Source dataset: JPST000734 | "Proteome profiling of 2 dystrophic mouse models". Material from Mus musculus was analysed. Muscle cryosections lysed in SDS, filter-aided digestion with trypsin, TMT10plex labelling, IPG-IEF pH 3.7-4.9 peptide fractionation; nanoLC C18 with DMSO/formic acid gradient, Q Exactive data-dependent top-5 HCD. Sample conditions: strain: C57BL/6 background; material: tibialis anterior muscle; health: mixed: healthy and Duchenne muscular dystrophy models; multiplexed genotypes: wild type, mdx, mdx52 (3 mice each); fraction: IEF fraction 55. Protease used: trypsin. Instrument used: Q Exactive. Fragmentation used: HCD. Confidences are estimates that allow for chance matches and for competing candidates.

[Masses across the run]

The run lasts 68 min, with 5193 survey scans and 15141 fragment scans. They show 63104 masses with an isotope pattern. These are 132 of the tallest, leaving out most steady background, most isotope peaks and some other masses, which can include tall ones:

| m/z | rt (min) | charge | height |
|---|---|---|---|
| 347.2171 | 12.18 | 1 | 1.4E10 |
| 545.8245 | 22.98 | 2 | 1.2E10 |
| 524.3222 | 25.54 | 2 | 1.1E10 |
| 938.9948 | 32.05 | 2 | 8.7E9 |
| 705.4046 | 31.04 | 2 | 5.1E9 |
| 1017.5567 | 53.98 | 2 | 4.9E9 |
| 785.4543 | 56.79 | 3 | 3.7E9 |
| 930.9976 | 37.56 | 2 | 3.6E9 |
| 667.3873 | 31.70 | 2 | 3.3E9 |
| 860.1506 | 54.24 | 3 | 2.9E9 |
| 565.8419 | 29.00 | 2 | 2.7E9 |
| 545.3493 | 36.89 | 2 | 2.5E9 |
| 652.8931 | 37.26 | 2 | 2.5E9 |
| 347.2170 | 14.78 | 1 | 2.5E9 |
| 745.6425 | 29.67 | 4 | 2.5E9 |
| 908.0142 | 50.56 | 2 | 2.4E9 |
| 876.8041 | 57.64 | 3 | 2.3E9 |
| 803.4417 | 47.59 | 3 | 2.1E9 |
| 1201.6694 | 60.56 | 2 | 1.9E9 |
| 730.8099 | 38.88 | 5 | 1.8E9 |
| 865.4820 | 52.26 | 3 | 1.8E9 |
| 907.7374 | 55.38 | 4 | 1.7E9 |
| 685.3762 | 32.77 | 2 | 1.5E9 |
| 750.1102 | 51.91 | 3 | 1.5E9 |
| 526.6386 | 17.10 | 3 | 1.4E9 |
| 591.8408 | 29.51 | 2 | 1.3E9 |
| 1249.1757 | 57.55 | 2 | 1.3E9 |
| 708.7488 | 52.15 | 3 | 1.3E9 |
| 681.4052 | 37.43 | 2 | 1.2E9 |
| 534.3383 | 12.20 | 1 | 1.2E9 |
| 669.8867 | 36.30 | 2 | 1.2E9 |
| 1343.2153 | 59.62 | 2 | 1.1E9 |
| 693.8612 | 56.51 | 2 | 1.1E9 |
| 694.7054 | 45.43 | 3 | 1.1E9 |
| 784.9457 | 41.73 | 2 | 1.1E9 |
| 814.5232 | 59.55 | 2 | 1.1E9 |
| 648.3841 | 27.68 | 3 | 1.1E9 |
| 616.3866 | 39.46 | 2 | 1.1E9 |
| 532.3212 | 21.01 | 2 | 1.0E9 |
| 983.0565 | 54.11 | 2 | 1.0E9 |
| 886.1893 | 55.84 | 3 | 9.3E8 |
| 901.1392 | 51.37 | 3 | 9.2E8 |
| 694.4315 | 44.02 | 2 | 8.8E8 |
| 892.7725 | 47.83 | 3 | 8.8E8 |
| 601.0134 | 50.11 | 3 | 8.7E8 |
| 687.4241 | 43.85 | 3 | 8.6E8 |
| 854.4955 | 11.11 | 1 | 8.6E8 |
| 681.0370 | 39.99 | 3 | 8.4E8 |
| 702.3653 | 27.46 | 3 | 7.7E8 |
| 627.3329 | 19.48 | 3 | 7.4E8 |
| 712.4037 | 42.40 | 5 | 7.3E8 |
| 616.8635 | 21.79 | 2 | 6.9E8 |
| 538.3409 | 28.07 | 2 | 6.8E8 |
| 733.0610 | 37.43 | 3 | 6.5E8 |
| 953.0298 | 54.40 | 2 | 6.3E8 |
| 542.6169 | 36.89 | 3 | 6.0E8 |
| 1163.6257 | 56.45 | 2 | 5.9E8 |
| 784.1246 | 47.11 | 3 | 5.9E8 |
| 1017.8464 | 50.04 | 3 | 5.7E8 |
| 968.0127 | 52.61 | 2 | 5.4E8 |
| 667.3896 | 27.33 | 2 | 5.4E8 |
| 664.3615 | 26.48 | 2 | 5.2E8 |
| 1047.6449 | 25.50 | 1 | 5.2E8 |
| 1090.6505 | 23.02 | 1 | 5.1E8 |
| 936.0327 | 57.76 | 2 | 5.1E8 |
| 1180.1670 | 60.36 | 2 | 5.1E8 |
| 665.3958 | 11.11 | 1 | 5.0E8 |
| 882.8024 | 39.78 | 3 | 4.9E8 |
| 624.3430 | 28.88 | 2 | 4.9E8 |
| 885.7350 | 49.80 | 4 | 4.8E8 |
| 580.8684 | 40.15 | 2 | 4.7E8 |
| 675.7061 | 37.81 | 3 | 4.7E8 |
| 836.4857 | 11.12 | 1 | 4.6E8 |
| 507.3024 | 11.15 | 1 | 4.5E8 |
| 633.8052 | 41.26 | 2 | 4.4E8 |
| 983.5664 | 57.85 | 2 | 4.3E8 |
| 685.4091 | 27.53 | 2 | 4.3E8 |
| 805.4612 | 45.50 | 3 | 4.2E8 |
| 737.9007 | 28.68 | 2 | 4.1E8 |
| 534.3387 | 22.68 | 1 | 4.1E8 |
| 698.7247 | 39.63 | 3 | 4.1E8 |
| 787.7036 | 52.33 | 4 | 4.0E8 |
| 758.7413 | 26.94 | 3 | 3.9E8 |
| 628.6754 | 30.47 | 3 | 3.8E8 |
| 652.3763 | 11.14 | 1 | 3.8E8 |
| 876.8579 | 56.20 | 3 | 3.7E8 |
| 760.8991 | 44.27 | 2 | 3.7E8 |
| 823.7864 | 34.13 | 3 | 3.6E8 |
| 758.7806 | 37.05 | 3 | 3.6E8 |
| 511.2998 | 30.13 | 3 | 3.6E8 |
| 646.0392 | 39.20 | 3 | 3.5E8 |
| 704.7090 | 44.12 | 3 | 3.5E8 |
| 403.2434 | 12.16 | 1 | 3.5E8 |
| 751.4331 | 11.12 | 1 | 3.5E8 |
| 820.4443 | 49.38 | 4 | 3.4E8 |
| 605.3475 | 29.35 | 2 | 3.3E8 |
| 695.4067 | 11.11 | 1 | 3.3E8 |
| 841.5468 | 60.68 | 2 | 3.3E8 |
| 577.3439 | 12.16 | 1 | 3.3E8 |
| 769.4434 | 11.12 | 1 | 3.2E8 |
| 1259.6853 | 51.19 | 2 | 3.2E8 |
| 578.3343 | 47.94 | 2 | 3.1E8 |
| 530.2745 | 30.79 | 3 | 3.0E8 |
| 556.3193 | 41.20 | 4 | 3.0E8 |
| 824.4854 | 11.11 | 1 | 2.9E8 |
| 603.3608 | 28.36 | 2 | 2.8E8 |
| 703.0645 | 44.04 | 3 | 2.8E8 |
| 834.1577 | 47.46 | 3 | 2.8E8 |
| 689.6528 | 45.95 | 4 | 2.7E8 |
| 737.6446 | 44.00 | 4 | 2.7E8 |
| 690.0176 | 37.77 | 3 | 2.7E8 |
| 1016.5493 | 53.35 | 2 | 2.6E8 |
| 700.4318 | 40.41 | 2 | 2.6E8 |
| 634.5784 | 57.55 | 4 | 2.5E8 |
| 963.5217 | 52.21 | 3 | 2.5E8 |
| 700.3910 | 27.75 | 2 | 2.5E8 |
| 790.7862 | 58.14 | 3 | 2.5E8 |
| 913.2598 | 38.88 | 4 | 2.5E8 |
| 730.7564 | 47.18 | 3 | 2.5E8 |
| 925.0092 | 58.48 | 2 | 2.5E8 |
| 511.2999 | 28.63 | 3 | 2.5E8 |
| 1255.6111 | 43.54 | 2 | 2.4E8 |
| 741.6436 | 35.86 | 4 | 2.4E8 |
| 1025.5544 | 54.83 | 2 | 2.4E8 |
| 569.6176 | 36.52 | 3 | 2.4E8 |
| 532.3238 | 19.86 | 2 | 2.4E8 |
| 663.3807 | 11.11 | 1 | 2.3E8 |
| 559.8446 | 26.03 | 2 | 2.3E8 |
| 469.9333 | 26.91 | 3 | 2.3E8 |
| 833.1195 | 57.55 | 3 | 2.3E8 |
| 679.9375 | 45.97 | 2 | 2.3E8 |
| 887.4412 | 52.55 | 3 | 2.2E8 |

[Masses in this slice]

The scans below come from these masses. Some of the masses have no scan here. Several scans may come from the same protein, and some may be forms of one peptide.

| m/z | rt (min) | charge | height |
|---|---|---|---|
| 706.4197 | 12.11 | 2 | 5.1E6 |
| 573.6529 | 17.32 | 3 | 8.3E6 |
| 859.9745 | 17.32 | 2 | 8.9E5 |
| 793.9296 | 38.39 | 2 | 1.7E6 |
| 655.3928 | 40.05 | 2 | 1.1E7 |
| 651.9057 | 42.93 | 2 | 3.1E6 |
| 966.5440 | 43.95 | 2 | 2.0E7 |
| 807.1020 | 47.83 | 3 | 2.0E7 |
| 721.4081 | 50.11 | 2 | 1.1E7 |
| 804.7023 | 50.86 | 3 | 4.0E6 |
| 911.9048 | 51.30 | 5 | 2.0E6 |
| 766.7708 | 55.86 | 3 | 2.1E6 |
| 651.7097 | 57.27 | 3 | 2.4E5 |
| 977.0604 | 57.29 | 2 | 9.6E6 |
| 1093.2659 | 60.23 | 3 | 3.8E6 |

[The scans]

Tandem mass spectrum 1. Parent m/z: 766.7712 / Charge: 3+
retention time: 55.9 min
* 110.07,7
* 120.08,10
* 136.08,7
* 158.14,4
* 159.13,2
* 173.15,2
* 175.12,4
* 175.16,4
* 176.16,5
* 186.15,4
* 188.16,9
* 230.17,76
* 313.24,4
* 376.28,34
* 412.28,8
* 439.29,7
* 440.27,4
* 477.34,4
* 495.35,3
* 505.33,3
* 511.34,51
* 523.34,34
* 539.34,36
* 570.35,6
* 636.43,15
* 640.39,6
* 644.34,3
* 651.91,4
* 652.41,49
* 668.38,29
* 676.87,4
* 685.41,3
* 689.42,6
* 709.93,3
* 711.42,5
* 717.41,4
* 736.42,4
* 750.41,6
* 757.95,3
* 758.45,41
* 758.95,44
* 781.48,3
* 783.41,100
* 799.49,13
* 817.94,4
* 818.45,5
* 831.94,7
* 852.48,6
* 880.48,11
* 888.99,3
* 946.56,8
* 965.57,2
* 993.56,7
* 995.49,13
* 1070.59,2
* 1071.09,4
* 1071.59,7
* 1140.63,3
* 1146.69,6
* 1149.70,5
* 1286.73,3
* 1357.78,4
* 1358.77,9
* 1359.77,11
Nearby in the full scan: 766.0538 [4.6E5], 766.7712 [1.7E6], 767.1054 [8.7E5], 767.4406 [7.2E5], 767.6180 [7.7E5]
Explained peaks:
mz,ion
120.08,immonium F
136.08,immonium Y
230.17,cleaved tag
376.28,y1
412.28,a2
440.27,b2
505.33,y2-H2O
511.34,a3
523.34,y2
539.34,b3
570.35,internal PDK[TMT6plex]
636.43,y3
640.39,a4
652.41,y6^2+
668.38,b4
676.87,b8^2+
709.93,y7^2+
717.41,internal PDK[TMT6plex]F
750.41,b9^2+
758.45,y8^2+
758.95,y8^2+ isotope
781.48,y4-H2O
783.41,b5
799.49,y4
831.94,b10^2+
880.48,internal PDK[TMT6plex]FY
946.56,y5
993.56,internal PDK[TMT6plex]FYI
995.49,b7
Top candidate: [TMT6plex]-D[Dehydrated]IVEDPDK[TMT6plex]FYIFK[TMT6plex], 0.85
From: Sarcalumenin (Srl, Q7TQ48)

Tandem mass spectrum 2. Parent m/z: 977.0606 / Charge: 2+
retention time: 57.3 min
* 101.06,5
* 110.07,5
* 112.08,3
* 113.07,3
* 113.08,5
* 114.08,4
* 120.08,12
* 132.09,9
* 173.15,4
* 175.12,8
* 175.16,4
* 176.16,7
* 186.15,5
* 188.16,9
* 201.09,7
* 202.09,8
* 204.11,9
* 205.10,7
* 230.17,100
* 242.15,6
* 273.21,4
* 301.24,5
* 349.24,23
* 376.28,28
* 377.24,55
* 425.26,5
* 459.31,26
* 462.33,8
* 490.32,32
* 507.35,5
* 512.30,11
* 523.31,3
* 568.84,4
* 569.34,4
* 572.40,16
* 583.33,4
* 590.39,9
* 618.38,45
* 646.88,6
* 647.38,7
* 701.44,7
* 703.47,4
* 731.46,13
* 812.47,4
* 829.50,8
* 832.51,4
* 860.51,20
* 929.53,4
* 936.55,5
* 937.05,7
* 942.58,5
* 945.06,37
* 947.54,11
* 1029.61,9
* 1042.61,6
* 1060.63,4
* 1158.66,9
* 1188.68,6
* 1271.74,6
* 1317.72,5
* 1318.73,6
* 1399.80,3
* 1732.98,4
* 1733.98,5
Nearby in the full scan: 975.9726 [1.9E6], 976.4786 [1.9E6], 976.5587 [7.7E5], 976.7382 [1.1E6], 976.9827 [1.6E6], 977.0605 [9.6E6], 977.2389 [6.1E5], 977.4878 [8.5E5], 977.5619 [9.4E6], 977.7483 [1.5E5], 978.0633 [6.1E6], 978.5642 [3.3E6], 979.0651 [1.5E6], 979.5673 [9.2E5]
Explained peaks:
mz,ion
120.08,immonium F
230.17,cleaved tag
242.15,internal LQ
349.24,a1
376.28,y1
377.24,b1
459.31,y2-CH4SO
462.33,a2
490.32,b2
523.31,y2
572.40,y3-CH4SO
590.39,a3
618.38,b3
701.44,y4-CH4SO
703.47,a4
731.46,b4
829.50,y5-CH4SO
832.51,a5
860.51,b5
929.53,b6-H2O
942.58,y6-CH4SO
945.06,parent-CH4SO^2+
947.54,b6
1029.61,y7-CH4SO
1042.61,b7-H2O
1060.63,b7
1158.66,y8-CH4SO
1188.68,b8
1271.74,y9-CH4SO
1317.72,b9
1318.73,b9 isotope
1399.80,y10-CH4SO
Top candidate: [TMT6plex]-FLQLESLQELM[Oxidation]K[TMT6plex], 0.99
From: Golgi-specific brefeldin A-resistance guanine nucleotide exchange factor 1 (Gbf1, Q6DFZ1)

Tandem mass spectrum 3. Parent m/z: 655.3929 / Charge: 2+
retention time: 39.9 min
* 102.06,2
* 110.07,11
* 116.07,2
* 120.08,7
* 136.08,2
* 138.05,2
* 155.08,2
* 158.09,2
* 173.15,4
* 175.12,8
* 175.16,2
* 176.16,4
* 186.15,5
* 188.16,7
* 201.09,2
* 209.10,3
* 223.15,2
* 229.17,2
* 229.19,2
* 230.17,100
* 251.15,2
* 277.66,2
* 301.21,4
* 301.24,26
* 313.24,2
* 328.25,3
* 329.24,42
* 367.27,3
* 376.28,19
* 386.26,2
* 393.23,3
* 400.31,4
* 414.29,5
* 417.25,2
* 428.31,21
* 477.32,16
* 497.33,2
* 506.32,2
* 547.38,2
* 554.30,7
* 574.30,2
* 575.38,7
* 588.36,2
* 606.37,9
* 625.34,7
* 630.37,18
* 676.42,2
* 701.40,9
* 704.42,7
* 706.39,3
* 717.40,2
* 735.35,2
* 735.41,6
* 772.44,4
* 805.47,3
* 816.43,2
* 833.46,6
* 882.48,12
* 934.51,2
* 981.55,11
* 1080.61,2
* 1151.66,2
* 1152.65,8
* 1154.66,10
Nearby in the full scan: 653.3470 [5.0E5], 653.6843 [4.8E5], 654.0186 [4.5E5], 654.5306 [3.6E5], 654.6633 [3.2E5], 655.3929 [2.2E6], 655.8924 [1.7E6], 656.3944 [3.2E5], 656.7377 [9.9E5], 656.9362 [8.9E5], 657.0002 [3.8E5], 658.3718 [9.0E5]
Explained peaks:
mz,ion
102.06,immonium E
120.08,immonium F
230.17,cleaved tag
301.24,a1
329.24,b1
376.28,y1
400.31,a2
428.31,b2
477.32,y2
547.38,a3
575.38,b3
588.36,y3-H2O
606.37,y3
676.42,a4
704.42,b4
717.40,y4-H2O
735.41,y4
805.47,a5
816.43,b5-NH3
833.46,b5
882.48,y5
934.51,b6
981.55,y6
Top candidate: [TMT6plex]-VVFEQ[Deamidated]TK[TMT6plex], 0.99
From: Triosephosphate isomerase (Tpi1, P17751)

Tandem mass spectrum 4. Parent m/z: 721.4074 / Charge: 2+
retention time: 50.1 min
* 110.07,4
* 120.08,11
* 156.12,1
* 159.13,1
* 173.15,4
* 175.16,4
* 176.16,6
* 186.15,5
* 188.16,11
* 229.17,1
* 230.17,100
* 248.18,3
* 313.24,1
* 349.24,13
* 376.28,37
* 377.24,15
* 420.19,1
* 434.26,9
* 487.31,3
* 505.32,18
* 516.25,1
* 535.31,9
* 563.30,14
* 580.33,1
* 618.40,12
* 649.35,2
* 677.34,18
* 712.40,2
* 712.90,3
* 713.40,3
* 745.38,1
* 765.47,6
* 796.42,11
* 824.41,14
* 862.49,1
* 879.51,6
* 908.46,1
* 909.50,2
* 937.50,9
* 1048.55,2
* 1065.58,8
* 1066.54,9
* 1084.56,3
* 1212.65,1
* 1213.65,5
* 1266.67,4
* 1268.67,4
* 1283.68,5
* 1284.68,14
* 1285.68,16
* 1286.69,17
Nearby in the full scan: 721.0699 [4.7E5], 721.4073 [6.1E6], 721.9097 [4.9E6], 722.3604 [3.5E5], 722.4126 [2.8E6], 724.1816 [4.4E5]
Explained peaks:
mz,ion
120.08,immonium F
230.17,cleaved tag
349.24,a1
376.28,y1
377.24,b1
434.26,b2
487.31,y2-H2O
505.32,y2
535.31,a3
563.30,b3
618.40,y3
649.35,a4
677.34,b4
712.40,parent-H2O^2+
712.90,parent-NH3^2+
713.40,parent-NH3^2+ isotope
765.47,y4
796.42,a5
824.41,b5
862.49,y5-NH3
879.51,y5
909.50,a6
937.50,b6
1065.58,y7
1066.54,b7
Top candidate: [TMT6plex]-FGQ[Deamidated]NFLEK[TMT6plex], 0.99
From: Sarcalumenin (Srl, Q7TQ48)

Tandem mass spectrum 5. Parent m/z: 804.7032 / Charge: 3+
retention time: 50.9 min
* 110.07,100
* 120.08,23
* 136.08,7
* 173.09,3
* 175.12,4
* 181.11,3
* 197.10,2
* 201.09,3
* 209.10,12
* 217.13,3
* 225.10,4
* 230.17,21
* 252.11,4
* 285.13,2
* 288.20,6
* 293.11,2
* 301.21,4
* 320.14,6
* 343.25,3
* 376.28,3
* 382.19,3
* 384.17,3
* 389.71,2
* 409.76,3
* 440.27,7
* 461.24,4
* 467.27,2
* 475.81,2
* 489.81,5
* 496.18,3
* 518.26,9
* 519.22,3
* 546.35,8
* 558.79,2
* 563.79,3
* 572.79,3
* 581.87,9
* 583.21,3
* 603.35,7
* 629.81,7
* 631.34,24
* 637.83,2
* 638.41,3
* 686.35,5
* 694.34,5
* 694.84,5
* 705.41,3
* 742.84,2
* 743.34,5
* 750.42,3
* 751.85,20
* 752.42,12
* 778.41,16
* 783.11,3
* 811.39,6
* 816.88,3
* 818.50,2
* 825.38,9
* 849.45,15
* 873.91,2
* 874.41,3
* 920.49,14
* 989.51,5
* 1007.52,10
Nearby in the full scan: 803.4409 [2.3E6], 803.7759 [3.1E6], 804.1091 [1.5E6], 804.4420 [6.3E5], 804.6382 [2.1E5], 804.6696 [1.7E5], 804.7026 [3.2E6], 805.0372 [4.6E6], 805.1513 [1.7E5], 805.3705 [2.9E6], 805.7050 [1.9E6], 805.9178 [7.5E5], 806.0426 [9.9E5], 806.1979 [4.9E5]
Explained peaks:
mz,ion
110.07,immonium H
120.08,immonium F
136.08,immonium Y
173.09,internal AE-CO
181.11,internal HA-CO
197.10,internal SH-CO
201.09,internal AE
209.10,internal HA
225.10,internal SH
230.17,cleaved tag
252.11,internal HN
285.13,internal FH
293.11,y2-H2O
301.21,b1
382.19,internal PFH
461.24,b2
496.18,internal HNED
518.26,b3
519.22,y4
563.79,b9-H2O^2+
572.79,b9^2+
603.35,a4
629.81,b10^2+
631.34,b4
694.34,b11^2+
694.84,b11^2+ isotope
742.84,b12-H2O^2+
743.34,b12-NH3^2+
750.42,a5
751.85,b12^2+
778.41,b5
816.88,b13-NH3^2+
825.38,b13^2+
849.45,b6
873.91,b14^2+
874.41,b14^2+ isotope
920.49,b7
989.51,b8-H2O
1007.52,b8
Top candidate: [TMT6plex]-AC[Carbamidomethyl]GLFAASHNEDFPFHAEY, 0.99
From: aldose reductase (Akr1b10, Q8BIV6)

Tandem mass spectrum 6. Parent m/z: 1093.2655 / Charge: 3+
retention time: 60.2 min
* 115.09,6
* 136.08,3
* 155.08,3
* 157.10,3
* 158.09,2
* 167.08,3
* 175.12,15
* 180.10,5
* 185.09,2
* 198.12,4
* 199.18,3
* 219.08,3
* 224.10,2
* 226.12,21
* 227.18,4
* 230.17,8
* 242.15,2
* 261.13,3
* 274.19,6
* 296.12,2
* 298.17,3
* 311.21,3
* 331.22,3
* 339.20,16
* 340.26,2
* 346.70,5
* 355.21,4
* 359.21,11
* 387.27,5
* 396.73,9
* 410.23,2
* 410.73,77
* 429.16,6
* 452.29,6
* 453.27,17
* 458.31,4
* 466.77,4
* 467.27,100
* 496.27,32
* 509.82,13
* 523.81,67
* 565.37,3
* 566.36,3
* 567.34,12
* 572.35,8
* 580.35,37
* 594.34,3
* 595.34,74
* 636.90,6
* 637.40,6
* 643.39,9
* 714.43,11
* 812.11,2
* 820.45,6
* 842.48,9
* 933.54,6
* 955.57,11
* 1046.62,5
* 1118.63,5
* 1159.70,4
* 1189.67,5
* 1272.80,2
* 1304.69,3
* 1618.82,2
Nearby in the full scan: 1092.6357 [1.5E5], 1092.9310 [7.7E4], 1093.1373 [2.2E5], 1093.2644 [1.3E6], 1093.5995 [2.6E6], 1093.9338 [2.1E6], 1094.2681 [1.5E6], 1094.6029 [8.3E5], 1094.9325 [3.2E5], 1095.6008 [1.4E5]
Explained peaks:
mz,ion
136.08,immonium Y
155.08,internal GP
157.10,internal PS-CO
158.09,y1-NH3
167.08,internal PS-H2O
175.12,y1
185.09,internal PS
198.12,internal PQ-CO
199.18,internal LL-CO
219.08,internal M[Oxidation]A
226.12,internal PQ
227.18,internal LL
230.17,cleaved tag
242.15,internal QL
261.13,internal LM[Oxidation]
274.19,y2
298.17,b3^2+
331.22,a1
339.20,internal PQL
340.26,internal LLL
346.70,b4^2+
359.21,b1
387.27,y3
410.73,b5^2+
429.16,internal PSED
452.29,internal PQLL
458.31,y4
467.27,b6^2+
496.27,b2
523.81,b7^2+
565.37,internal PQLLL
567.34,a3
572.35,y5
580.35,b8^2+
595.34,b3
636.90,b9^2+
637.40,b9^2+ isotope
643.39,y6
714.43,y7
820.45,b5
842.48,y8
933.54,b6
955.57,y9
1046.62,b7
1118.63,y10
1159.70,b8
1189.67,y11
1272.80,b9
1304.69,y12
Top candidate: [TMT6plex]-EHVPQLLLLLM[Oxidation]AGPSEDAYLQAANALVR, 0.99
From: Collagen alpha-3(VI) chain (Col6a3, E9PWQ3)

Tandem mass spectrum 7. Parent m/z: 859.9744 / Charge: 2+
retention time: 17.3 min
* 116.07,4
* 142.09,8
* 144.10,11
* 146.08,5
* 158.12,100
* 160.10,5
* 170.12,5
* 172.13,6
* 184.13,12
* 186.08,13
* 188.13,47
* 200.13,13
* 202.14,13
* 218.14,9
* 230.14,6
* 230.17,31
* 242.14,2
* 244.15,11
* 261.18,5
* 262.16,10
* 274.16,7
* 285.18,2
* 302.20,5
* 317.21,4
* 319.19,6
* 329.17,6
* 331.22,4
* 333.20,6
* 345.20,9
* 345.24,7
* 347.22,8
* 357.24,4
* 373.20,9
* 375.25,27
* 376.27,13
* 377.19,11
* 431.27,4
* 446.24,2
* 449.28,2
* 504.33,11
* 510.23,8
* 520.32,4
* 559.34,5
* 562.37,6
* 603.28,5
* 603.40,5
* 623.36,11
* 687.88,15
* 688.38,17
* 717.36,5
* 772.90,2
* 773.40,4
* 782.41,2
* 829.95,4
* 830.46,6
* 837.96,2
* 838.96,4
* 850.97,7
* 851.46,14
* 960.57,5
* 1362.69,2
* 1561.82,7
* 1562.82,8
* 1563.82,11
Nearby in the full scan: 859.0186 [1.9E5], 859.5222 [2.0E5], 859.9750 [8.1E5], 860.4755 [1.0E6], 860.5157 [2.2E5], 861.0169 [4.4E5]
Explained peaks:
mz,ion
230.17,cleaved tag
345.20,b1
376.27,y1
446.24,a2
504.33,y2
603.28,b3
603.40,y3
623.36,y9^2+
687.88,y10^2+
688.38,y10^2+ isotope
850.97,parent-H2O^2+
851.46,parent-NH3^2+
960.57,y7
Top candidate: [TMT6plex]-DEERGQTAVQK[TMT6plex], 0.99
From: Carbonyl reductase [NADPH] 1 (Cbr1, P48758)

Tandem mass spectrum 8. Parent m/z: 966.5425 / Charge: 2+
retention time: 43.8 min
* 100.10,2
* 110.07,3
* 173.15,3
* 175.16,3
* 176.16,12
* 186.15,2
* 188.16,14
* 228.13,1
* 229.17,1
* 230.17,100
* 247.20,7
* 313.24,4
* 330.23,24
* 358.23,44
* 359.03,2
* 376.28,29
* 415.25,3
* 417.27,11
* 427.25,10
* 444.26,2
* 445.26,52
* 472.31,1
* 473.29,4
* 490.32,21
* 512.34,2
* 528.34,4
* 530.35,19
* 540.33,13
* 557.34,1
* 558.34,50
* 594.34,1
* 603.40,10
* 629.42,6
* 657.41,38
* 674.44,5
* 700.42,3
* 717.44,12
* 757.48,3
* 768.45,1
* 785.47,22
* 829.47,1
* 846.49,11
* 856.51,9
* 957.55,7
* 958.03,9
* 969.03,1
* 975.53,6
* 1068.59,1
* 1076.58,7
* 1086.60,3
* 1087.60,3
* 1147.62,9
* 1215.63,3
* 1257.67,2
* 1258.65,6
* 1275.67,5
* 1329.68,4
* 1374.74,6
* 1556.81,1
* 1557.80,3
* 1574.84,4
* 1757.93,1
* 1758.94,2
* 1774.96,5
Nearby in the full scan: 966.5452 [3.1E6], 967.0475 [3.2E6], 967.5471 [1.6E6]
Explained peaks:
mz,ion
228.13,internal VQ
230.17,cleaved tag
330.23,a1
358.23,b1
376.28,y1
417.27,a2
427.25,b2-H2O
445.26,b2
472.31,y2-H2O
473.29,y2-NH3
490.32,y2
530.35,a3
540.33,b3-H2O
558.34,b3
603.40,y3
629.42,a4
657.41,b4
700.42,y4-NH3
717.44,y4
757.48,a5
768.45,b5-NH3
785.47,b5
829.47,y5-NH3
846.49,y5
856.51,b6
957.55,b7
958.03,parent-NH3^2+
975.53,y6
1068.59,b8-H2O
1076.58,y7
1086.60,b8
1087.60,b8 isotope
1147.62,y8
1215.63,b9
1257.67,y9-H2O
1258.65,y9-NH3
1275.67,y9
1329.68,b10
1374.74,y10
1556.81,b12
1574.84,y12
Top candidate: [TMT6plex]-QSLVQATEENLNK[TMT6plex], 0.99
From: Inter alpha-trypsin inhibitor, heavy chain 4 (Itih4, A6X935)

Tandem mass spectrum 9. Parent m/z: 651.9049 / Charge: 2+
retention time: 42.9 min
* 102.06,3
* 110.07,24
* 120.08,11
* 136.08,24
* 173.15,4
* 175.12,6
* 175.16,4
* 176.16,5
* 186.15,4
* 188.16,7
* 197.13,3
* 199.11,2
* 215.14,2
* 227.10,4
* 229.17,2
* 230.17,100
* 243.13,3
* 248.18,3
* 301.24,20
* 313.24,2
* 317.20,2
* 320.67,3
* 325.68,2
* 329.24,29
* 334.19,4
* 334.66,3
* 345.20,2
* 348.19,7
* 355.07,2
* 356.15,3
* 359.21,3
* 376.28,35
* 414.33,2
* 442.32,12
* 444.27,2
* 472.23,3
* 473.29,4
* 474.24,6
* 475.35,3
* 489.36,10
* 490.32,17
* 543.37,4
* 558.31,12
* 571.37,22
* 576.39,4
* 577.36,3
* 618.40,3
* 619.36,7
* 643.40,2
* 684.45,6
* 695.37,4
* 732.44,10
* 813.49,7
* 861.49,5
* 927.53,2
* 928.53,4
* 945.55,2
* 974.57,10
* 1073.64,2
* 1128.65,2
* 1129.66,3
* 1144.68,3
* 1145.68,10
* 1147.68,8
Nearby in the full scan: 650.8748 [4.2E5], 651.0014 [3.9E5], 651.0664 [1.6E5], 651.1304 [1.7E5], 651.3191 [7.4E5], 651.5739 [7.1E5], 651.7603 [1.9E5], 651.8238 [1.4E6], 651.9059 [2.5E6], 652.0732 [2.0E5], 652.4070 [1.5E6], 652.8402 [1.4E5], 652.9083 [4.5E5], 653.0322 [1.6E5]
Explained peaks:
mz,ion
102.06,immonium E
230.17,cleaved tag
301.24,a1
329.24,b1
376.28,y1
414.33,a2
442.32,b2
473.29,y2-NH3
490.32,y2
543.37,a3
571.37,b3
619.36,y3
643.40,parent-NH3^2+
684.45,b4
732.44,y4
813.49,b5
861.49,y5
927.53,b6
974.57,y6
Top candidate: [TMT6plex]-VLELENK[TMT6plex], 0.99
From: GRIP and coiled-coil domain-containing protein 2 (Gcc2, Q8CHG3)

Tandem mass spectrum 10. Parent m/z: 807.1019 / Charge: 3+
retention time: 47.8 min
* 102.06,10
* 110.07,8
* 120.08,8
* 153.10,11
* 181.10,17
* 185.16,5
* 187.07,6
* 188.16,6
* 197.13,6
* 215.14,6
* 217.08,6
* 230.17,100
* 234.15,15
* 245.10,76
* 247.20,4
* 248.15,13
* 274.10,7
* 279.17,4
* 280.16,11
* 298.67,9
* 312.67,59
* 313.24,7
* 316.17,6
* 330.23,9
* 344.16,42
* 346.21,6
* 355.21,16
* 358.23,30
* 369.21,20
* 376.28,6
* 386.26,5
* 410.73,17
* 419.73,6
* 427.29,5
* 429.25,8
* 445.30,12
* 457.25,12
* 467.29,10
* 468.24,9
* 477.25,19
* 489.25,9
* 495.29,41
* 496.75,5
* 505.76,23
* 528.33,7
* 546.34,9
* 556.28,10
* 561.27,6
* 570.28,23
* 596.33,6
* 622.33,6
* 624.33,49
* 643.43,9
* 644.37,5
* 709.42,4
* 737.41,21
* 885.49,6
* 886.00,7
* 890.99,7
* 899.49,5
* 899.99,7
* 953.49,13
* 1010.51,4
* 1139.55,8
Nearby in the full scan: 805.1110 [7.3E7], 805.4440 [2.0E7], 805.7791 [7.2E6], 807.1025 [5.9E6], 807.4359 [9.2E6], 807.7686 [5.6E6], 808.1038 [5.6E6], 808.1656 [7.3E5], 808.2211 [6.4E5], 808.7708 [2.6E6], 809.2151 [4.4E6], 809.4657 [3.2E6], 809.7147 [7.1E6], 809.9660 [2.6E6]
Explained peaks:
mz,ion
102.06,immonium E
110.07,immonium H
120.08,immonium F
187.07,internal GE
197.13,internal IT-H2O
215.14,internal IT
217.08,internal TD
230.17,cleaved tag
245.10,internal PM[Oxidation]
248.15,b2^2+
274.10,internal TDG
279.17,y2
312.67,b3^2+
330.23,a1
344.16,internal PM[Oxidation]V
358.23,b1
369.21,b4^2+
410.73,b5-H2O^2+
419.73,b5^2+
427.29,internal SK[TMT6plex]-H2O
445.30,internal SK[TMT6plex]
457.25,internal PM[Oxidation]VL
467.29,a2
468.24,b6-H2O^2+
477.25,b6^2+
495.29,b2
496.75,b7-H2O^2+
505.76,b7^2+
528.33,internal TSK[TMT6plex]-H2O
546.34,internal TSK[TMT6plex]
561.27,b8-H2O^2+
570.28,b8^2+
596.33,a3
622.33,y5
624.33,b3
709.42,a4
737.41,b4
899.49,b12^2+
899.99,b12^2+ isotope
953.49,b6
1010.51,b7
1139.55,b8
Top candidate: [TMT6plex]-QHEITDGEITSK[TMT6plex]PM[Oxidation]VLF, 0.80 or [TMT6plex]-QHEITDGEITSK[TMT6plex]P[Oxidation]MVLF, 0.15
From: Sarcalumenin (Srl, Q7TQ48)

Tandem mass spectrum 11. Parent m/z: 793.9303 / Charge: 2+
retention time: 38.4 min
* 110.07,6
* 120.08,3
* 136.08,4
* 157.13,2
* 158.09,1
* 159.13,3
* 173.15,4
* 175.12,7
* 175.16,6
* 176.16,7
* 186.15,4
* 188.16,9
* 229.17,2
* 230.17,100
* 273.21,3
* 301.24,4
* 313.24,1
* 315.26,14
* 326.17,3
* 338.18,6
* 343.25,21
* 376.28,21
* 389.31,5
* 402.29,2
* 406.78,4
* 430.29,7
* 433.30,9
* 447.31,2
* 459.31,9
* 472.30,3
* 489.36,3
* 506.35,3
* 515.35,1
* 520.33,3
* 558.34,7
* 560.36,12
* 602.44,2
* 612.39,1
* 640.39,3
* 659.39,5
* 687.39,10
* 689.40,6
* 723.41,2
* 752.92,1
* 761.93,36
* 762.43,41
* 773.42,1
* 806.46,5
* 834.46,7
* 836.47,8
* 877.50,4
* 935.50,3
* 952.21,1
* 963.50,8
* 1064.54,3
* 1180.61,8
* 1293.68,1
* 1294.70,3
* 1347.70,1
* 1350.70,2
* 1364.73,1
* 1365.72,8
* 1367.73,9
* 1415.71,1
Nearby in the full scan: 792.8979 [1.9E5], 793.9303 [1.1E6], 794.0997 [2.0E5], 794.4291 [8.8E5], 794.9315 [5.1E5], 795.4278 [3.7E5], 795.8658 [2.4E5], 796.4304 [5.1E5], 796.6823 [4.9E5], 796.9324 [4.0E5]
Explained peaks:
mz,ion
120.08,immonium F
230.17,cleaved tag
315.26,a1
343.25,b1
376.28,y1
402.29,a2
430.29,b2
459.31,y2-CH4SO
558.34,b3
560.36,y3-CH4SO
659.39,a4
687.39,b4
689.40,y4-CH4SO
761.93,parent-CH4SO^2+
762.43,parent-CH4SO^2+ isotope
806.46,a5
834.46,b5
836.47,y5-CH4SO
935.50,a6
963.50,b6
1064.54,b7
1180.61,y8-CH4SO
Top candidate: [TMT6plex]-ISQEFETM[Oxidation]K[TMT6plex], 0.99
From: GRIP and coiled-coil domain-containing protein 2 (Gcc2, Q8CHG3)

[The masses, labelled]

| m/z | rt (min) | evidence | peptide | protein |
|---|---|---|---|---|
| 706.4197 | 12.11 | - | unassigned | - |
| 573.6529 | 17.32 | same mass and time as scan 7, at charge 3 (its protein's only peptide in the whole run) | [TMT6plex]-DEERGQTAVQK[TMT6plex] | Cbr1 (rests on one peptide) |
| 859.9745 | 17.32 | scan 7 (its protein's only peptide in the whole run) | [TMT6plex]-DEERGQTAVQK[TMT6plex] | Cbr1 (rests on one peptide) |
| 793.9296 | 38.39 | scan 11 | [TMT6plex]-ISQEFETM[Oxidation]K[TMT6plex] | Gcc2 |
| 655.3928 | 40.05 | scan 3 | [TMT6plex]-VVFEQ[Deamidated]TK[TMT6plex] | Tpi1 |
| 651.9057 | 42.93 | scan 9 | [TMT6plex]-VLELENK[TMT6plex] | Gcc2 |
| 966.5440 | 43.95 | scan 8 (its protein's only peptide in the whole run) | [TMT6plex]-QSLVQATEENLNK[TMT6plex] | Itih4 (rests on one peptide) |
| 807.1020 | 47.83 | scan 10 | [TMT6plex]-QHEITDGEITSK[TMT6plex]PM[Oxidation]VLF (site uncertain) | Srl |
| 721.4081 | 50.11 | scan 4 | [TMT6plex]-FGQ[Deamidated]NFLEK[TMT6plex] | Srl |
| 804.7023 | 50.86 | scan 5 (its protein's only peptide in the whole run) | [TMT6plex]-AC[Carbamidomethyl]GLFAASHNEDFPFHAEY | Akr1b10 (rests on one peptide) |
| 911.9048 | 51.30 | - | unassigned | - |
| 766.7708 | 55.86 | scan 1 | [TMT6plex]-D[Dehydrated]IVEDPDK[TMT6plex]FYIFK[TMT6plex] | Srl |
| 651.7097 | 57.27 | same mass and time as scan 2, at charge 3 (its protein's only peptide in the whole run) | [TMT6plex]-FLQLESLQELM[Oxidation]K[TMT6plex] | Gbf1 (rests on one peptide) |
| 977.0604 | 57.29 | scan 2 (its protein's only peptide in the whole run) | [TMT6plex]-FLQLESLQELM[Oxidation]K[TMT6plex] | Gbf1 (rests on one peptide) |
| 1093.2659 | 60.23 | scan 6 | [TMT6plex]-EHVPQLLLLLM[Oxidation]AGPSEDAYLQAANALVR | Col6a3 |

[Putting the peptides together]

- Scans 1, 4 and 10: 3 peptides of Sarcalumenin (Srl, Q7TQ48). These scans cover residues 81-97, 164-171 and 369-381 of its 472 residues.
- Scans 9 and 11: 2 peptides of GRIP and coiled-coil domain-containing protein 2 (Gcc2, Q8CHG3). These scans cover residues 496-504 and 799-805 of its 1680 residues.